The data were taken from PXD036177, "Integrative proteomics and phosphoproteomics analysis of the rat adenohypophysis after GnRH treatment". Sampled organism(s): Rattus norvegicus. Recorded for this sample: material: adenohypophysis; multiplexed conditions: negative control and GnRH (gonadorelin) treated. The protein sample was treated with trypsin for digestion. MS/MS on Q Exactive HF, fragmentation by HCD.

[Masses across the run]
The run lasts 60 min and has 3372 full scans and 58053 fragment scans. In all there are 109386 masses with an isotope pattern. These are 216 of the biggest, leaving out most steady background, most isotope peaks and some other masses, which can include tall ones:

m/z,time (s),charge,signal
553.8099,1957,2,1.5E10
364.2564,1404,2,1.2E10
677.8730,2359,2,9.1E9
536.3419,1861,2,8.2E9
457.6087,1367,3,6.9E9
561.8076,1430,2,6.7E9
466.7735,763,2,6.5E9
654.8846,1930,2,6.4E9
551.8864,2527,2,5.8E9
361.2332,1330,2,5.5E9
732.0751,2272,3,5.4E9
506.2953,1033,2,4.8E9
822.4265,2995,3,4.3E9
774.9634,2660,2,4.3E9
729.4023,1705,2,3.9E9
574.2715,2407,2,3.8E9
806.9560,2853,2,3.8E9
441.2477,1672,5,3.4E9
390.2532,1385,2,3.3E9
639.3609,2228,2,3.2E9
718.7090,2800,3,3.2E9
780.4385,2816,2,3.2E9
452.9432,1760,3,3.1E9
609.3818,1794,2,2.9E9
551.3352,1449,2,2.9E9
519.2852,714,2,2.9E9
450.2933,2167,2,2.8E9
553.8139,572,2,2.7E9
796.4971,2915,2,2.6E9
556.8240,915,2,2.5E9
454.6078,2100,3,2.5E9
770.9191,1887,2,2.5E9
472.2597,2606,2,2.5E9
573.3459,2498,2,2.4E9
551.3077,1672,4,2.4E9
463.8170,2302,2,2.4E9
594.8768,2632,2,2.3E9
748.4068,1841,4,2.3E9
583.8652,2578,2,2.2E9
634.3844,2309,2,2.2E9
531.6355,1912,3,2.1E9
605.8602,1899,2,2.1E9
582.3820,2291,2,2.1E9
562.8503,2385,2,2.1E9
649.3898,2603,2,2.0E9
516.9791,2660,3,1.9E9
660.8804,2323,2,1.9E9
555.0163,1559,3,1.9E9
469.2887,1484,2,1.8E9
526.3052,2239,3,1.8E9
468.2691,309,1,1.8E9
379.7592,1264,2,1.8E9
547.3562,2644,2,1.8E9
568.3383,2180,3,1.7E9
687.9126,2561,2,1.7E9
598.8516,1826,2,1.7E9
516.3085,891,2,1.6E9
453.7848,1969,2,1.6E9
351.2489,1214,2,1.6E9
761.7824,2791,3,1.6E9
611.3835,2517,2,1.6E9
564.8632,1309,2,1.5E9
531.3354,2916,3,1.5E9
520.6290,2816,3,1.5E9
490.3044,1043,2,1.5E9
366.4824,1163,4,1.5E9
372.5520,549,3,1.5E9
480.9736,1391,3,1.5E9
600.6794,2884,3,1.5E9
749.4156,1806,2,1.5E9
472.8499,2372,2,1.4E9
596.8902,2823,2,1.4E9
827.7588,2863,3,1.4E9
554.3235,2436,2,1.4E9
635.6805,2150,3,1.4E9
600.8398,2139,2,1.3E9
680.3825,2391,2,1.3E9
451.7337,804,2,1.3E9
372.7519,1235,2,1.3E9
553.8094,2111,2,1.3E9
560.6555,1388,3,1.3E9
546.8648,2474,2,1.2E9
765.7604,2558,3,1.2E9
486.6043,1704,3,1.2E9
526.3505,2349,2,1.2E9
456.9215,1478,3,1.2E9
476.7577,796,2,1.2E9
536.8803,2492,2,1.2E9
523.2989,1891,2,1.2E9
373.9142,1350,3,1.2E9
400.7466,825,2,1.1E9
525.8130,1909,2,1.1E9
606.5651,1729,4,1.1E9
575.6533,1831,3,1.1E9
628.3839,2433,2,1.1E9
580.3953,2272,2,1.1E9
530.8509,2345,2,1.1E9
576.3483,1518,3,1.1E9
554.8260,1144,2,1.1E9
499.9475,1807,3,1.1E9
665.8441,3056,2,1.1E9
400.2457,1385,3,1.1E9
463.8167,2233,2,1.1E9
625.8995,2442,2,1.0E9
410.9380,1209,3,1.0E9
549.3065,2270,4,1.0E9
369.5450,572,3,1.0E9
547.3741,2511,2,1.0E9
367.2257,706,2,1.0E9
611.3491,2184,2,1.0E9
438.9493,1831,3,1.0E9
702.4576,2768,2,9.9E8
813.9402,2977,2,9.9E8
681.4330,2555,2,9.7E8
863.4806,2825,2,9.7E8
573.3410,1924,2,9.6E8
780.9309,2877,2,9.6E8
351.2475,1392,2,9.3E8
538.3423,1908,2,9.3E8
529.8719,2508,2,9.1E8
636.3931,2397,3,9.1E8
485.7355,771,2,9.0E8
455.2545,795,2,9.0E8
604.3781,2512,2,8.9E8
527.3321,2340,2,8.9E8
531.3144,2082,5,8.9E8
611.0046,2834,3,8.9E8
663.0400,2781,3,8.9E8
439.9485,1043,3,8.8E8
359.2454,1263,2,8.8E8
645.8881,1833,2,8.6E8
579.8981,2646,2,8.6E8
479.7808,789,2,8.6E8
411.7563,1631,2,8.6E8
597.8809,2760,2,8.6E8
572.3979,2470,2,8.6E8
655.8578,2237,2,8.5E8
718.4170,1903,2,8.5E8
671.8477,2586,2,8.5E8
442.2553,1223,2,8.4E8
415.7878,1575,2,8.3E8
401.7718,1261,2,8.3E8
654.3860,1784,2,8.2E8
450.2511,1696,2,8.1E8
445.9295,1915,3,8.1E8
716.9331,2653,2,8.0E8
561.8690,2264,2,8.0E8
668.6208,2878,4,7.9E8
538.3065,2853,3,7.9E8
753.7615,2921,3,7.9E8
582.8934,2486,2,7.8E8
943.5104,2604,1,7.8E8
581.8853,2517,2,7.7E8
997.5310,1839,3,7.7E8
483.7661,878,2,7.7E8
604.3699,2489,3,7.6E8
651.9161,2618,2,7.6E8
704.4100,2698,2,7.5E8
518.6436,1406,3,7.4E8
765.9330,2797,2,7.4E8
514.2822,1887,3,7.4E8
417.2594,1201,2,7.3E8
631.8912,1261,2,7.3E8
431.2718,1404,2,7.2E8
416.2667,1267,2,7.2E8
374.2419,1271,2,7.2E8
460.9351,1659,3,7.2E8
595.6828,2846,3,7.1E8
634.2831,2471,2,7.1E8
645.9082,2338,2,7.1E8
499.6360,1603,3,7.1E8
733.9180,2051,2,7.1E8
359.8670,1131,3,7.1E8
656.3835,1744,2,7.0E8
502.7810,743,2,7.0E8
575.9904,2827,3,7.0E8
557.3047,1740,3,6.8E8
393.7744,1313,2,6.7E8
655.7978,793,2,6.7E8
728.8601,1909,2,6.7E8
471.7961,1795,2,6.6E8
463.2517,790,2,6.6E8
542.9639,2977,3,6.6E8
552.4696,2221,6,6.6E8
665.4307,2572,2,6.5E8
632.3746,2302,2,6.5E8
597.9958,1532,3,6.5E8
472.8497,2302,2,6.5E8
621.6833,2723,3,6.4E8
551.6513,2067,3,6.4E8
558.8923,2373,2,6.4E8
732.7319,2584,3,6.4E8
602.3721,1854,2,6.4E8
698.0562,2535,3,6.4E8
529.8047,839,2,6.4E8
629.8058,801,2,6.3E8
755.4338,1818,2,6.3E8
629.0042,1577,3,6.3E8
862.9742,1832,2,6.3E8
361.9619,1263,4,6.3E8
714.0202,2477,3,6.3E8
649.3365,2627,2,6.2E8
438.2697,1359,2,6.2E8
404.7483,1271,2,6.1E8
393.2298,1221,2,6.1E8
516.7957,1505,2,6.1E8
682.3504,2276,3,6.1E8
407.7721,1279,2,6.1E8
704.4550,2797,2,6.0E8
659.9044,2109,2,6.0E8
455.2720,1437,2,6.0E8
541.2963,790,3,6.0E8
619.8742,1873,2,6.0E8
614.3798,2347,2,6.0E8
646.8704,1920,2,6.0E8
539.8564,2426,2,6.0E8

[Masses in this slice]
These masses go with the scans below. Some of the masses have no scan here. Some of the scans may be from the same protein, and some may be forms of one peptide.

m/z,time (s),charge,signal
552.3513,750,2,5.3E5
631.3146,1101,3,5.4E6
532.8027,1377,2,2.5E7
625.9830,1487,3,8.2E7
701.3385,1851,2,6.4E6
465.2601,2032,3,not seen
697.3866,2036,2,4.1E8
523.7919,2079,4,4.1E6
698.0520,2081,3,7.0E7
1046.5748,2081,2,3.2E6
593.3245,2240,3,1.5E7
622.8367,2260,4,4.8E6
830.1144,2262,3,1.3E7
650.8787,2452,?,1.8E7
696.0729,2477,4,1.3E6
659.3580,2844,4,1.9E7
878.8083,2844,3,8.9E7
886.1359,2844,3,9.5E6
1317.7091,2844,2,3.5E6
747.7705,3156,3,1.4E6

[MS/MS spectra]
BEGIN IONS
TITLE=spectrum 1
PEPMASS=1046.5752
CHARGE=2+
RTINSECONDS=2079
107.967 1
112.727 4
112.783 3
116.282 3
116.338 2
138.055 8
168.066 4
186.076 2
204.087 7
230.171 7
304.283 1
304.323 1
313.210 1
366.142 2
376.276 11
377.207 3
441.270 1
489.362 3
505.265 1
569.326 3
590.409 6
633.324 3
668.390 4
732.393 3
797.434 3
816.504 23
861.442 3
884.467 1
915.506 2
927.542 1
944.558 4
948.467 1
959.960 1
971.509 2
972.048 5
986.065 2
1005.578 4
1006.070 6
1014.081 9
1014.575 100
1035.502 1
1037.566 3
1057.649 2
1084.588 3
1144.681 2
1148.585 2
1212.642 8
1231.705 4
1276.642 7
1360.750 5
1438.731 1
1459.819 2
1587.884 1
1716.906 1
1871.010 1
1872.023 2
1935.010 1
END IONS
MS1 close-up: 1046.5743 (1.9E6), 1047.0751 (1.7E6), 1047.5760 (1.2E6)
Rank 1: [+229.1629]-M[+15.9949]QQVESSLQPETLK[+229.1629]
Reliability: high, 99%
Fragment assignments:
230.171 cleaved tag
376.276 y1
377.207 b1
441.270 b2-64
489.362 y2
505.265 b2
569.326 b3-64
590.409 y3
633.324 b3
668.390 b4-64
732.393 b4
797.434 b5-64
816.504 y5
861.442 b5
884.467 b6-64
927.542 y6-17
944.558 y6
948.467 b6
1014.575 parent-64^2
1035.502 b7
1037.566 parent-18^2
1057.649 y7
1084.588 b8-64
1144.681 y8
1148.585 b8
1212.642 b9-64
1231.705 y9
1276.642 b9
1360.750 y10
1438.731 b11-64
1459.819 y11
1587.884 y12

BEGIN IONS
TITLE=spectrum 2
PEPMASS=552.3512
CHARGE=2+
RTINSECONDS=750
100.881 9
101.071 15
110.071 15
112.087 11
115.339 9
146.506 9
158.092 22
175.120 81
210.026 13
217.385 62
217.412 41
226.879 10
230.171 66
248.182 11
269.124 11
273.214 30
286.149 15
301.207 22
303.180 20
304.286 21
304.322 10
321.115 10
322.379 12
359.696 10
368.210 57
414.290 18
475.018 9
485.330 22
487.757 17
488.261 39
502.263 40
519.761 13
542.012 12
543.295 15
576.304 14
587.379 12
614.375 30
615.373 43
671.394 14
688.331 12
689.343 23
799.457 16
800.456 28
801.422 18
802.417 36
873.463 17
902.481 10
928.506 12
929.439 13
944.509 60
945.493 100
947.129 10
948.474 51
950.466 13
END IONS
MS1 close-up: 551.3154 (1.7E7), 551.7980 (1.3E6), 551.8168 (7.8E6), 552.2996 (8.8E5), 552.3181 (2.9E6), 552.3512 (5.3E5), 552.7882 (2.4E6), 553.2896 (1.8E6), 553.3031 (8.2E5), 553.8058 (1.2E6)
Rank 1: no peptide assigned

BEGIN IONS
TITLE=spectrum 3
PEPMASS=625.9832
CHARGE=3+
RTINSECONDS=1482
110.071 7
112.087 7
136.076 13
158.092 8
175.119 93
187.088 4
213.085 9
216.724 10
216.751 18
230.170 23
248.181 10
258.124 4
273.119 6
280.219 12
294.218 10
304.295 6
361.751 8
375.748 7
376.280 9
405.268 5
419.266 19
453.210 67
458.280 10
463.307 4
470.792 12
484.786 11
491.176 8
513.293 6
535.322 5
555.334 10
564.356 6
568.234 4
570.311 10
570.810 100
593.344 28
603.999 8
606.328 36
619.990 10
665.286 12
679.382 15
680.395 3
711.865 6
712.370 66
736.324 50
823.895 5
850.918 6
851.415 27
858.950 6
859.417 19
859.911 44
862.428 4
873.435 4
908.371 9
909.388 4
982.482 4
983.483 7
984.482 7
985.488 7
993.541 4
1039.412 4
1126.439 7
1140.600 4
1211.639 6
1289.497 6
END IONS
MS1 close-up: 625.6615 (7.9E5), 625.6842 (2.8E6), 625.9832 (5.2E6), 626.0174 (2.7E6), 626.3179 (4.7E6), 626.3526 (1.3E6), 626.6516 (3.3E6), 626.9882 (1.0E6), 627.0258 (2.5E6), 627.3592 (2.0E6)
Rank 1: [+229.1629]-K[+229.1629]YSMGDAPDYDR
Reliability: high, 99%
Fragment assignments:
112.087 immonium R-17
136.076 immonium Y
158.092 y1-17
175.119 y1
213.085 int(PD)
230.170 cleaved tag
273.119 y2-17
294.218 b1^2
375.748 b2^2
419.266 b3^2
453.210 y3
484.786 b4^2
491.176 int(PDYD)
513.293 b5^2
568.234 y4
570.810 b6^2
606.328 b7^2
665.286 y5
712.370 b9^2
736.324 y6
851.415 b11^2
908.371 y8
1039.412 y9
1126.439 y10
1140.600 b6
1211.639 b7
1289.497 y11

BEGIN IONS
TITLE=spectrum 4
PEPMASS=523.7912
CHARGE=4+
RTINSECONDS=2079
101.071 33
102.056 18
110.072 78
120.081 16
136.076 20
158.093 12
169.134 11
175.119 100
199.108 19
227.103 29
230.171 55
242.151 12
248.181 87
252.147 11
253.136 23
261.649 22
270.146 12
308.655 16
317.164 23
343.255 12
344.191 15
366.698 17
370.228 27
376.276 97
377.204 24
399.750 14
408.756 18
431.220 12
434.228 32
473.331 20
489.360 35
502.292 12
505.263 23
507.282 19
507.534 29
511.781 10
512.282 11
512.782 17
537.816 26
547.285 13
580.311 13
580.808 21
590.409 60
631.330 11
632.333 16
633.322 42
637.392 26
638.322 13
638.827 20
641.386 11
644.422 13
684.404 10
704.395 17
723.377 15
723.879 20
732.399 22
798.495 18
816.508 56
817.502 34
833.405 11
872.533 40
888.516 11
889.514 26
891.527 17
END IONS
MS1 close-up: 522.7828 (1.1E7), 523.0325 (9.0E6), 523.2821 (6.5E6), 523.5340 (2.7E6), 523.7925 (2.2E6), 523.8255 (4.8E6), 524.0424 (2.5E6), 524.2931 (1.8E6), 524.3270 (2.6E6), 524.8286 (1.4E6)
Same neutral mass as scan 1, in a different charge state and at about the same time. Shared peaks include that scan's b1, b2, b3, b4, y1, y2, y3 and y5.
Rank 1: [+229.1629]-M[+15.9949]QQVESSLQPETLK[+229.1629]
Reliability: high, 99%
Fragment assignments:
101.071 immonium Q
102.056 immonium E
230.171 cleaved tag
376.276 y1
377.204 b1
399.750 y5-18^2
408.756 y5^2
489.360 y2
505.263 b2
590.409 y3
633.322 b3
704.395 a4
732.399 b4
798.495 y5-18
816.508 y5

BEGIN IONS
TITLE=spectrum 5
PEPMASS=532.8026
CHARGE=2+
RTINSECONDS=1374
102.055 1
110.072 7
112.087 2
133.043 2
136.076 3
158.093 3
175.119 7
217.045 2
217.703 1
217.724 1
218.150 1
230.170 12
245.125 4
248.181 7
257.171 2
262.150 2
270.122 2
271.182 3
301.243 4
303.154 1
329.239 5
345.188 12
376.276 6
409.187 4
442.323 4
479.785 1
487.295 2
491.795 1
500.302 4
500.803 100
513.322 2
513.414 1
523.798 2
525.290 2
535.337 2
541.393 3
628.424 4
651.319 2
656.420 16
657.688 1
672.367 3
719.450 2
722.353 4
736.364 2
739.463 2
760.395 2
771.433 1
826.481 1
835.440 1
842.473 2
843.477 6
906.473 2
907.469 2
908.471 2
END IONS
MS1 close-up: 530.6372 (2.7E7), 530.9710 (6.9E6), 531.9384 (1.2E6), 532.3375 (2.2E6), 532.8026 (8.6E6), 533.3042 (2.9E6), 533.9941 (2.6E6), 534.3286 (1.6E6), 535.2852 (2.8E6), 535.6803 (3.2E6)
Rank 1: [+229.1629]-VLVDM[+15.9949]SR
Reliability: high, 99%
Fragment assignments:
112.087 immonium R-17
158.093 y1-17
175.119 y1
230.170 cleaved tag
245.125 y2-17
262.150 y2
301.243 a1
329.239 b1
345.188 y3-64
409.187 y3
442.323 b2
500.803 parent-64^2
523.798 parent-18^2
541.393 b3
628.424 a4
656.420 b4
672.367 y6-64
736.364 y6

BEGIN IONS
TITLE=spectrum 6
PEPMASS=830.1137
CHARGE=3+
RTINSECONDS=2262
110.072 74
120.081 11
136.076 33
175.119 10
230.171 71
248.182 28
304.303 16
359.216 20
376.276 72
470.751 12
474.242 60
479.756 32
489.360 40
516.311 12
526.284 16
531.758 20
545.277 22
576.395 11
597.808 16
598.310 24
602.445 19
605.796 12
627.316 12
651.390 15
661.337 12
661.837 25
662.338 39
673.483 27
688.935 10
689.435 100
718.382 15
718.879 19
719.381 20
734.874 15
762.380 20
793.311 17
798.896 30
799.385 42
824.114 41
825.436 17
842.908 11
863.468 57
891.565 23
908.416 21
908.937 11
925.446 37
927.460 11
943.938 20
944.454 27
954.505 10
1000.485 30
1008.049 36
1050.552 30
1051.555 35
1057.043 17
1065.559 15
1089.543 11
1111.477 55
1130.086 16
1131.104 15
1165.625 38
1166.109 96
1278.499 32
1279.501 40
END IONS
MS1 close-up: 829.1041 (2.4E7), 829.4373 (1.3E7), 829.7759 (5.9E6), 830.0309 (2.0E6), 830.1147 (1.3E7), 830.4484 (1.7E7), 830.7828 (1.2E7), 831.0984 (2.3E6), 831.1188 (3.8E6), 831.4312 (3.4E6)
Rank 1: [+229.1629]-EDGSGSAYDK[+229.1629]ESMAIIK[+229.1629]
Reliability: high, 99%
Fragment assignments:
136.076 immonium Y
230.171 cleaved tag
359.216 b1
376.276 y1
474.242 b2
489.360 y2
602.445 y3
673.483 y4
689.435 y8^2
734.874 b10^2
799.385 b11^2
824.114 parent-18^3
842.908 b12^2
891.565 y6
908.416 b13^2
943.938 b14^2
1000.485 b15^2
1008.049 y15^2
1057.043 b16^2
1065.559 y16^2
1111.477 b9

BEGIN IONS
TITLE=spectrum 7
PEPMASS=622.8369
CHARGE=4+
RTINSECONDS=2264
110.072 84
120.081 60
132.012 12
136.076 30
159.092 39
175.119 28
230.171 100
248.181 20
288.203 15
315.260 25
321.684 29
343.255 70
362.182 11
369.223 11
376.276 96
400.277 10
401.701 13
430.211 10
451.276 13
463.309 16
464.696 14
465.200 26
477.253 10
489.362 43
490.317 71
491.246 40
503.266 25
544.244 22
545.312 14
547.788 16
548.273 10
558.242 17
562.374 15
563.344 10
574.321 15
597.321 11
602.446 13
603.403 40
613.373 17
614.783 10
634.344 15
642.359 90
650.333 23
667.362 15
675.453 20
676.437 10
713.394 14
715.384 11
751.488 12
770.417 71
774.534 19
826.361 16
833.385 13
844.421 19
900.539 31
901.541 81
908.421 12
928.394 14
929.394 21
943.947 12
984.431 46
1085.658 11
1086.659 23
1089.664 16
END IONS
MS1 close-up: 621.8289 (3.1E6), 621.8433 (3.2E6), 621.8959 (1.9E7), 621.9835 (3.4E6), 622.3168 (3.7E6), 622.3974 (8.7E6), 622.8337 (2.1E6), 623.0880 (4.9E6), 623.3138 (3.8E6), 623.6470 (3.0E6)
Same neutral mass as scan 6, in a different charge state and at about the same time. The peaks in common include that scan's b13^2, b14^2, y1, y2 and y3.
Rank 1: [+229.1629]-EDGSGSAYDK[+229.1629]ESMAIIK[+229.1629]
Reliability: fairly high, 90%
Fragment assignments:
136.076 immonium Y
230.171 cleaved tag
376.276 y1
489.362 y2
503.266 a3
602.446 y3
833.385 b7
908.421 b13^2
943.947 b14^2

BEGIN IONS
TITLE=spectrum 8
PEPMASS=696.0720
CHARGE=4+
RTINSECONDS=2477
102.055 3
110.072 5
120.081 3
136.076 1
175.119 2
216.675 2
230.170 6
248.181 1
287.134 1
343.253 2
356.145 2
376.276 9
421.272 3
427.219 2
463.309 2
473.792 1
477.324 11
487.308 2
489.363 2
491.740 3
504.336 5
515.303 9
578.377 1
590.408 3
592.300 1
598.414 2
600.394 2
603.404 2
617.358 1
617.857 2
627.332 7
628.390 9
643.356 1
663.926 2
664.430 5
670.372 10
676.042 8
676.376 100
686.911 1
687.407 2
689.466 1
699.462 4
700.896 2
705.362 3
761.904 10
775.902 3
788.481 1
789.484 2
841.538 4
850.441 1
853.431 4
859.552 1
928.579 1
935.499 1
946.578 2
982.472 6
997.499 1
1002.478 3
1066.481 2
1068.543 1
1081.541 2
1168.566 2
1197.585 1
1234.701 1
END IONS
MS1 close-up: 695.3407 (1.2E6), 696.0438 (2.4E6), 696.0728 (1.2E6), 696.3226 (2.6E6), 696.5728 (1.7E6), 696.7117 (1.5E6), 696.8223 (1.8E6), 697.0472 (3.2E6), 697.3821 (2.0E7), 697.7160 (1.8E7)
Rank 1: [+229.1629]-VGELPSETC[+57.0215]NDFHPM[+15.9949]FFTHDR
Reliability: low, 60%
Fragment assignments:
102.055 immonium E
110.072 immonium H
120.081 immonium F
175.119 y1
230.170 cleaved tag
487.308 a3
515.303 b3
600.394 a4
628.390 b4
1002.478 y8-64
1066.481 y8

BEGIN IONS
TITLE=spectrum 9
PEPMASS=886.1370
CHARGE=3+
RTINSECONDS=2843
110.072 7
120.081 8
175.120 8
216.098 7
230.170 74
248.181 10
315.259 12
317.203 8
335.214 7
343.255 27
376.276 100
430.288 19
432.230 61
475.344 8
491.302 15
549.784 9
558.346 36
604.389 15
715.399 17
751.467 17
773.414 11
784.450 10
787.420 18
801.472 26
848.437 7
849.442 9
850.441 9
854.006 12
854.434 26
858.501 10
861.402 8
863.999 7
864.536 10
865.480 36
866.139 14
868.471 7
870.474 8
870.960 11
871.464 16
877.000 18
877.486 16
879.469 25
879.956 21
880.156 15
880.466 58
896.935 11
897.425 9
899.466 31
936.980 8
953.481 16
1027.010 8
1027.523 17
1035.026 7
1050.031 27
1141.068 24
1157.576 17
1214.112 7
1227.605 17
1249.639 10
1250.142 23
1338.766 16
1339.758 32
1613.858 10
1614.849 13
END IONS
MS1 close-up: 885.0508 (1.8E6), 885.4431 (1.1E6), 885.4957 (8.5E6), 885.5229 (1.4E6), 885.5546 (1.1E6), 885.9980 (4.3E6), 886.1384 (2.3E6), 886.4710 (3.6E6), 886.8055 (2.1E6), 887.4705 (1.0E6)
Rank 1: unassigned

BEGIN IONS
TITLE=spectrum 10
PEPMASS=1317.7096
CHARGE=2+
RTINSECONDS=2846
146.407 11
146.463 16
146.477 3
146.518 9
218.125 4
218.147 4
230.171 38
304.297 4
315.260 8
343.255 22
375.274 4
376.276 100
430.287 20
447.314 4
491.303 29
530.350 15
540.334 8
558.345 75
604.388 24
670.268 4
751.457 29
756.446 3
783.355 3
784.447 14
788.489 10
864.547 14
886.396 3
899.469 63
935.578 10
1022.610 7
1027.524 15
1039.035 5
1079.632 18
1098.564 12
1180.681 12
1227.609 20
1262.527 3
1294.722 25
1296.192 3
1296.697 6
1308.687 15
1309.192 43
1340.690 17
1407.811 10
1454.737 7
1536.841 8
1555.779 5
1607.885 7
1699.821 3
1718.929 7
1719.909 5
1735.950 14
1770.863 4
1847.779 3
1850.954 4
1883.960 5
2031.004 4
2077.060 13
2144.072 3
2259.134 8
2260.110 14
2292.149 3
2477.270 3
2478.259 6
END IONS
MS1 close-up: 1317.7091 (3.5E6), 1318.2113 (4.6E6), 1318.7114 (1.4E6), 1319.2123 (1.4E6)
Rank 1: [+229.1629]-LSQPEDQAEINTGSALFIDK[+229.1629]
Reliability: high, 99%
Fragment assignments:
230.171 cleaved tag
315.260 a1
343.255 b1
376.276 y1
430.287 b2
491.303 y2
530.350 a3
540.334 b3-18
558.345 b3
604.388 y3
670.268 int(PEDQAE)
751.457 y4
756.446 a5
784.447 b5
864.547 y5
899.469 b6
935.578 y6
1022.610 y7
1027.524 b7
1039.035 y17^2
1079.632 y8
1098.564 b8
1180.681 y9
1227.609 b9
1294.722 y10
1308.687 parent-18^2
1309.192 parent-17^2
1340.690 b10
1407.811 y11
1454.737 b11
1536.841 y12
1555.779 b12
1607.885 y13
1699.821 b14
1718.929 y14-17
1735.950 y14
1770.863 b15
1850.954 y15
1883.960 b16
2031.004 b17
2077.060 y17
2259.134 b19
2292.149 y19

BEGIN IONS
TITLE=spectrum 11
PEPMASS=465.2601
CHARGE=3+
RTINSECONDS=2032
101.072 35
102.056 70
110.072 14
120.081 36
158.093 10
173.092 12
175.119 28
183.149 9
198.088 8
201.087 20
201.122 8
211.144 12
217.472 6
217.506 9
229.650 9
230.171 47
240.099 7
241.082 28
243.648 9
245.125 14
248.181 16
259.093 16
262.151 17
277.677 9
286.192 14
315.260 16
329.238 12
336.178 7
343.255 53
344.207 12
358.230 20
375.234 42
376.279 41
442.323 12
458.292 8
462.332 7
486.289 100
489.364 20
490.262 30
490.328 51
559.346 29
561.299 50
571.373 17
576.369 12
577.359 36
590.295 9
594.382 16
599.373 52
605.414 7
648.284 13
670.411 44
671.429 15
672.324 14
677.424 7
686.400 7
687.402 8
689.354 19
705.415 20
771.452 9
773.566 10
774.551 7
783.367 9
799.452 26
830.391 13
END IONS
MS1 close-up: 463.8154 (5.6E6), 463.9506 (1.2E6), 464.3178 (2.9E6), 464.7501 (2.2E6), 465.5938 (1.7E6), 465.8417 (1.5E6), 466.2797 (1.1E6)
Rank 1: [+229.1629]-IFSQQADLSR
Reliability: high, 99%
Fragment assignments:
101.072 immonium Q
120.081 immonium F
158.093 y1-17
175.119 y1
230.171 cleaved tag
245.125 y2-17
262.151 y2
315.260 a1
336.178 y6-18^2
343.255 b1
375.234 y3
462.332 a2
490.262 y4
490.328 b2
559.346 b3-18
561.299 y5
577.359 b3
677.424 a4
687.402 b4-18
689.354 y6
705.415 b4

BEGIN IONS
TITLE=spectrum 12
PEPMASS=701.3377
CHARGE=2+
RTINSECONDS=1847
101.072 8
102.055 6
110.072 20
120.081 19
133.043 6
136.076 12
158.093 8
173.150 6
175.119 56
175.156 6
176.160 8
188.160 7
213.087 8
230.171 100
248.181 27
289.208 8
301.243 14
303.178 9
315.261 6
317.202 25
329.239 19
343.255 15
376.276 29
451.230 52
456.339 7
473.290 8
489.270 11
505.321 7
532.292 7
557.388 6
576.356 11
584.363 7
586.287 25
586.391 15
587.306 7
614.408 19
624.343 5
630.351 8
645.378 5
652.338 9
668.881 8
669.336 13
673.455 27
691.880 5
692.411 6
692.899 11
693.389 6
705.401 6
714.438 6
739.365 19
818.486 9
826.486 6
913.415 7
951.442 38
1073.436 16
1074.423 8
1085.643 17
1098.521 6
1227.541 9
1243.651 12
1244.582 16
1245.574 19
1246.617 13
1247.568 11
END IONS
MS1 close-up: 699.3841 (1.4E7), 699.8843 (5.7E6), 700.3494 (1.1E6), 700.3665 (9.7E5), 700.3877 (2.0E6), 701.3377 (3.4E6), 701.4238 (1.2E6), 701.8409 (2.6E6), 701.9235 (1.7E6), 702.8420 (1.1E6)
Rank 1: [+229.1629]-VC[+57.0215]YSPDFER
Reliability: high, 99%
Fragment assignments:
102.055 immonium E
120.081 immonium F
133.043 immonium C(cam)
136.076 immonium Y
158.093 y1-17
175.119 y1
230.171 cleaved tag
301.243 a1
329.239 b1
451.230 y3
489.270 b2
624.343 a3
652.338 b3
739.365 b4
913.415 y7
951.442 b6
1073.436 y8
1098.521 b7

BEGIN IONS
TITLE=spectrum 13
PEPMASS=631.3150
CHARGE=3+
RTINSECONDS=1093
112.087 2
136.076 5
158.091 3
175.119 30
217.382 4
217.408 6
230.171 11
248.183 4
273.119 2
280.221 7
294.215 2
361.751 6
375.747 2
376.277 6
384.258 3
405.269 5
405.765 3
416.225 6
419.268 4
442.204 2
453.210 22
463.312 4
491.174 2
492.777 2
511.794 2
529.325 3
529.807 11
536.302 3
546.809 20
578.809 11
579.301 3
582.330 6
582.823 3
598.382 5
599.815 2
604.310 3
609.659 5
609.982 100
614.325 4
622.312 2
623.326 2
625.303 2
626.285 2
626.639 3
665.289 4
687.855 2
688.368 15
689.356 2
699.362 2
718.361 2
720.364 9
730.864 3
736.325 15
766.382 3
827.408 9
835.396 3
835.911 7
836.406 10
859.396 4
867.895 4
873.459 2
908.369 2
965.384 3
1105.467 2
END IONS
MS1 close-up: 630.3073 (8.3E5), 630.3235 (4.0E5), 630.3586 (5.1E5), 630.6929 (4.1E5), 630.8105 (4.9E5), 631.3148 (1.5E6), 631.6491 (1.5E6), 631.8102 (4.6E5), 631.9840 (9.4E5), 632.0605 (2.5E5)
Against scan 3, this peptide measures about 16.00 Da heavier. The peaks in common include that scan's b1^2, b2^2, b3^2, y1, y3, y5, y6 and y8. Moved by the same mass, divided by the ion's charge: that scan's b4^2 to 492.777, b6^2 to 578.809, b7^2 to 614.325, b9^2 to 720.364, b11^2 to 859.396.
Rank 1: [+229.1629]-K[+229.1629]YSM[+15.9949]GDAPDYDR
Reliability: high, 99%
Fragment assignments:
112.087 immonium R-17
136.076 immonium Y
158.091 y1-17
175.119 y1
230.171 cleaved tag
273.119 y2-17
294.215 b1^2
375.747 b2^2
419.268 b3^2
453.210 y3
491.174 int(PDYD)
492.777 b4^2
578.809 b6^2
609.982 parent-64^3
614.325 b7^2
625.303 parent-18^3
665.289 y5
720.364 b9^2
736.325 y6
859.396 b11^2
908.369 y8

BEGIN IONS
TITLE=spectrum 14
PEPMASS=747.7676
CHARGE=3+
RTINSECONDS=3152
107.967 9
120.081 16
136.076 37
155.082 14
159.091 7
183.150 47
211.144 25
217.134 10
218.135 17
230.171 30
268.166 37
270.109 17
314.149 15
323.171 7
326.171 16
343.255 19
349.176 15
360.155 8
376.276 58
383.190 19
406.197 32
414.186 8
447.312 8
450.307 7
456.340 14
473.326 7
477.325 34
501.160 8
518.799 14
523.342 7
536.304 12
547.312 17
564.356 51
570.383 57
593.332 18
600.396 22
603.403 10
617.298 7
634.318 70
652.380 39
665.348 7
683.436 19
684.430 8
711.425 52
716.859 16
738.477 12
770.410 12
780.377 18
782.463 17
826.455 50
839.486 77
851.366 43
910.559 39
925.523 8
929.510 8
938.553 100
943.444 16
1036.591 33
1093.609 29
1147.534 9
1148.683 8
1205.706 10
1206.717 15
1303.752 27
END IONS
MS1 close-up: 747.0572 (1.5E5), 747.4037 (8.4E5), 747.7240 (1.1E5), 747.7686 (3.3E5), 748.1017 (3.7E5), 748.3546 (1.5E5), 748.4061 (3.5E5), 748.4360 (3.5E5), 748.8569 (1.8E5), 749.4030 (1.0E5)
Rank 1: [+229.1629]-ILNPDGVPLGPLDFSTK[+229.1629]
Reliability: high, 99%
Fragment assignments:
120.081 immonium F
155.082 int(GP)
183.150 int(PL-28)
211.144 int(PL)
230.171 cleaved tag
268.166 int(PLG)
270.109 int(PDG)
326.171 int(PLD)
343.255 b1
376.276 y1
456.340 b2
477.325 y2
518.799 y7^2
547.312 y8^2
564.356 y3
570.383 b3
593.332 int(PLGPLD)
652.380 y10^2
711.425 y4
782.463 b5
826.455 y5
839.486 b6
910.559 a7
938.553 b7
1036.591 y7
1093.609 y8
1148.683 b9
1205.706 b10
1303.752 y10

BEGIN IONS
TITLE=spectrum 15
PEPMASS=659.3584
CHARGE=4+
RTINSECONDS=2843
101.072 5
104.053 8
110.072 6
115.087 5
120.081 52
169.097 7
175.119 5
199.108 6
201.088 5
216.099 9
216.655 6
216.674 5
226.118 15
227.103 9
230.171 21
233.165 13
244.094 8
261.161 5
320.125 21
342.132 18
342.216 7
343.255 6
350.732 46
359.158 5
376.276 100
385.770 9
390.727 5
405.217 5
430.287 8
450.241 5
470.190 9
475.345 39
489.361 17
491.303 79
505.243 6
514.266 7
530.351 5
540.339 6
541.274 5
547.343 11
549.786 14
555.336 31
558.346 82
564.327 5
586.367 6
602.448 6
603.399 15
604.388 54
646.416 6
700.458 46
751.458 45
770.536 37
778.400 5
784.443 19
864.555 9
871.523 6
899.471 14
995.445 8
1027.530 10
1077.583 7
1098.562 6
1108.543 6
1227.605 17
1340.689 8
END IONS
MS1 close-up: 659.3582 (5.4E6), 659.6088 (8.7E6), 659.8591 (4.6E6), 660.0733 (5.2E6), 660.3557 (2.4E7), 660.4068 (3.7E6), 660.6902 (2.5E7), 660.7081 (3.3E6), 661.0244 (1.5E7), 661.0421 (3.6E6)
Same neutral mass as scan 10, in a different charge state and at about the same time. Recurring here: that scan's b7, b8, b9, b10, y1, y2, y3 and y4.
Rank 1: [+229.1629]-LSQPEDQAEINTGSALFIDK[+229.1629]
Reliability: high, 99%
Fragment assignments:
101.072 immonium Q
120.081 immonium F
199.108 int(PE-28)
201.088 int(AE)
216.099 int(SQ)
226.118 int(QP)
227.103 int(PE)
230.171 cleaved tag
233.165 int(LF-28)
244.094 int(DQ)
261.161 int(LF)
342.132 int(PED)
343.255 b1
376.276 y1
430.287 b2
470.190 int(QPED)
491.303 y2
530.351 a3
540.339 b3-18
558.346 b3
604.388 y3
751.458 y4
784.443 b5
899.471 b6
1027.530 b7
1098.562 b8
1227.605 b9
1340.689 b10

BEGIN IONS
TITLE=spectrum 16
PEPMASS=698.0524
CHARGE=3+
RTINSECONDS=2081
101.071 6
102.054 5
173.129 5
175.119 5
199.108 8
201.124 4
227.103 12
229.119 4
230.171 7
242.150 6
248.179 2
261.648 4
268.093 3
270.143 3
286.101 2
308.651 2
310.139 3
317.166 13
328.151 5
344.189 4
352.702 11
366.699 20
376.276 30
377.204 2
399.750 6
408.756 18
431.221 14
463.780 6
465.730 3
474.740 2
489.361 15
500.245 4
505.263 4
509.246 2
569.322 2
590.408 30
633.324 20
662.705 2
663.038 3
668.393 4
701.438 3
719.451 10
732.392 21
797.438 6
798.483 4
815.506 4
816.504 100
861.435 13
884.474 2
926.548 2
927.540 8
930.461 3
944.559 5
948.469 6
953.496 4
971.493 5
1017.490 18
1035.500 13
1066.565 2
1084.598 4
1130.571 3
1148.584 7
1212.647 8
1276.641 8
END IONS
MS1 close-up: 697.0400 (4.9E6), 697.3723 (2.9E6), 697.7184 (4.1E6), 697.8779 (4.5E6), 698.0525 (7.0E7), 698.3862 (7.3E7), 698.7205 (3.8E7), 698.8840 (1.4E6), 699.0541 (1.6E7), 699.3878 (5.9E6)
The same neutral mass as scan 4, in a different charge state and at about the same time. Shared peaks include scan 4's b2, b3, b4, y1, y2, y3, y5 and y5^2.
Rank 1: [+229.1629]-M[+15.9949]QQVESSLQPETLK[+229.1629]
Reliability: high, 99%
Fragment assignments:
101.071 immonium Q
102.054 immonium E
173.129 int(SL-28)
199.108 int(PE-28)
201.124 int(SL)
227.103 int(PE)
229.119 int(VE)
230.171 cleaved tag
242.150 int(LQ)
310.139 int(PET-18)
328.151 int(PET)
376.276 y1
377.204 b1
399.750 y5-18^2
408.756 y5^2
463.780 y6-18^2
489.361 y2
505.263 b2
569.322 b3-64
590.408 y3
633.324 b3
668.393 b4-64
701.438 y4-18
719.451 y4
732.392 b4
797.438 b5-64
816.504 y5
861.435 b5
884.474 b6-64
926.548 y6-18
927.540 y6-17
930.461 b6-18
944.559 y6
948.469 b6
1017.490 b7-18
1035.500 b7
1130.571 b8-18
1148.584 b8
1212.647 b9-64
1276.641 b9

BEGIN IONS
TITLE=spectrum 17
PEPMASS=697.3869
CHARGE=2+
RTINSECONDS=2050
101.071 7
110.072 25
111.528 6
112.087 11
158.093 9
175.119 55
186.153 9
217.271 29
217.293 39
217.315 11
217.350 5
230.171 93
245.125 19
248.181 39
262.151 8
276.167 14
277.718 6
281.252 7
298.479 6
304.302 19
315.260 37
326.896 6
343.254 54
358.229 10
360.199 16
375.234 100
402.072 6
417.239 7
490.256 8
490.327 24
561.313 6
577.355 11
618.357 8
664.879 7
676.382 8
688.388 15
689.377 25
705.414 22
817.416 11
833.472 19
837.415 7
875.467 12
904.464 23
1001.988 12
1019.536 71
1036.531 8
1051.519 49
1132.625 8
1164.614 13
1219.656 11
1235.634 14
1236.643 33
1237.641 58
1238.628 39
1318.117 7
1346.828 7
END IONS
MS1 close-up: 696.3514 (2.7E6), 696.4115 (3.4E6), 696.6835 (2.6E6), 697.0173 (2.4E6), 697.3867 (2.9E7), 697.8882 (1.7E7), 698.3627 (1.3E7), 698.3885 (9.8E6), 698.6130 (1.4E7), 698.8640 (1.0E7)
Same neutral mass as scan 11, in a different charge state and at about the same time. The peaks in common include scan 11's b1, b2, b3, b4, y1, y2 and y3.
Rank 1: [+229.1629]-IFSQQADLSR
Reliability: high, 99%
Fragment assignments:
101.071 immonium Q
112.087 immonium R-17
158.093 y1-17
175.119 y1
230.171 cleaved tag
245.125 y2-17
262.151 y2
315.260 a1
343.254 b1
375.234 y3
490.327 b2
577.355 b3
688.388 parent-18^2
705.414 b4
817.416 y7
833.472 b5
1019.536 b7
1051.519 y9
1132.625 b8
1219.656 b9

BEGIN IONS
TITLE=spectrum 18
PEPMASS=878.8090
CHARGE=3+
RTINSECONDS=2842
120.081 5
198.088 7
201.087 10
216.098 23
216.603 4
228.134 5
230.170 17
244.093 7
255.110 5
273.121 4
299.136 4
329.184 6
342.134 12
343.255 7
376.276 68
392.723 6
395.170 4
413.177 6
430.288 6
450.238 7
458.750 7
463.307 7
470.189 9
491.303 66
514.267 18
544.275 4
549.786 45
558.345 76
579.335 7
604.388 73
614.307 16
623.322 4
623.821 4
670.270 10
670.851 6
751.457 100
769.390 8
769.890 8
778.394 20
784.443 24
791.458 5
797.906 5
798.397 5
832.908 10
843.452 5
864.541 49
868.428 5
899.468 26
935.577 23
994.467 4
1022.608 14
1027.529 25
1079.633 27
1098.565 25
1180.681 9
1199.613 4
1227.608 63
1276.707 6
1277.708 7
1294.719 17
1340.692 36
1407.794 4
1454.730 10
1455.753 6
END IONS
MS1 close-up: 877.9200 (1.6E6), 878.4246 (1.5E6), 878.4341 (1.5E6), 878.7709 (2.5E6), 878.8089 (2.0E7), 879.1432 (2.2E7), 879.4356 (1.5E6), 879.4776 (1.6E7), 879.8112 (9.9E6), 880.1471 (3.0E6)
The same neutral mass as scan 10, in a different charge state and at about the same time. The peaks in common include that scan's y4, y5, y6, y7, y8, y9, y10 and y11.
Rank 1: [+229.1629]-LSQPEDQAEINTGSALFIDK[+229.1629]
Reliability: high, 99%
Fragment assignments:
120.081 immonium F
198.088 int(SQ-18)
201.087 int(AE)
216.098 int(SQ)
228.134 int(IN)
230.170 cleaved tag
244.093 int(DQ)
255.110 int(NTG-18)
273.121 int(NTG)
329.184 int(INT)
343.255 b1
376.276 y1
430.288 b2
470.189 int(QPED)
491.303 y2
558.345 b3
604.388 y3
670.270 int(PEDQAE)
751.457 y4
784.443 b5
864.541 y5
899.468 b6
935.577 y6
1022.608 y7
1027.529 b7
1079.633 y8
1098.565 b8
1180.681 y9
1199.613 a9
1227.608 b9
1276.707 y10-18
1277.708 y10-18 isotope
1294.719 y10
1340.692 b10
1407.794 y11
1454.730 b11

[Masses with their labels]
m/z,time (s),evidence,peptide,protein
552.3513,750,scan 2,unknown,-
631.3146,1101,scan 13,[+229.1629]-K[+229.1629]YSM[+15.9949]GDAPDYDR,Gstm2
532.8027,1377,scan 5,[+229.1629]-VLVDM[+15.9949]SR,Cct2
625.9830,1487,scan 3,[+229.1629]-K[+229.1629]YSMGDAPDYDR,Gstm2
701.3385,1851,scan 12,[+229.1629]-VC[+57.0215]YSPDFER,Gstm2
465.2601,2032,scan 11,[+229.1629]-IFSQQADLSR,Serpina3k
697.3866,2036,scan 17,[+229.1629]-IFSQQADLSR,Serpina3k
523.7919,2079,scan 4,[+229.1629]-M[+15.9949]QQVESSLQPETLK[+229.1629],Serpina3k (or a close relative)
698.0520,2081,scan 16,[+229.1629]-M[+15.9949]QQVESSLQPETLK[+229.1629],Serpina3k (or a close relative)
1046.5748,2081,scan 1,[+229.1629]-M[+15.9949]QQVESSLQPETLK[+229.1629],Serpina3k (or a close relative)
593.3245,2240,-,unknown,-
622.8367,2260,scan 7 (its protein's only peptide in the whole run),[+229.1629]-EDGSGSAYDK[+229.1629]ESMAIIK[+229.1629],Rragc (rests on one peptide)
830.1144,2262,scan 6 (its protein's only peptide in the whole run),[+229.1629]-EDGSGSAYDK[+229.1629]ESMAIIK[+229.1629],Rragc (rests on one peptide)
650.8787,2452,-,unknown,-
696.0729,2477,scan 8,[+229.1629]-VGELPSETC[+57.0215]NDFHPM[+15.9949]FFTHDR (uncertain),"Elmo1, if the peptide is right"
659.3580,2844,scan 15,[+229.1629]-LSQPEDQAEINTGSALFIDK[+229.1629],Serpina3k
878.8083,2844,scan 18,[+229.1629]-LSQPEDQAEINTGSALFIDK[+229.1629],Serpina3k
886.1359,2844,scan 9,unknown,-
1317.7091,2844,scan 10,[+229.1629]-LSQPEDQAEINTGSALFIDK[+229.1629],Serpina3k
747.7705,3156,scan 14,[+229.1629]-ILNPDGVPLGPLDFSTK[+229.1629],Vrk2

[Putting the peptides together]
- Scans 1, 4, 10, 11, 15, 16, 17 and 18: 3 peptides of Serine protease inhibitor A3K (Serpina3k, P05545). These scans cover residues 122-141, 280-293 and 332-341 of its 416 residues. 1 of the peptides could also come from a close relative.
- Scans 3, 12 and 13: 2 peptides of Glutathione S-transferase Mu 2 (Gstm2, P08010). These scans cover residues 32-43 and 114-122 of its 218 residues.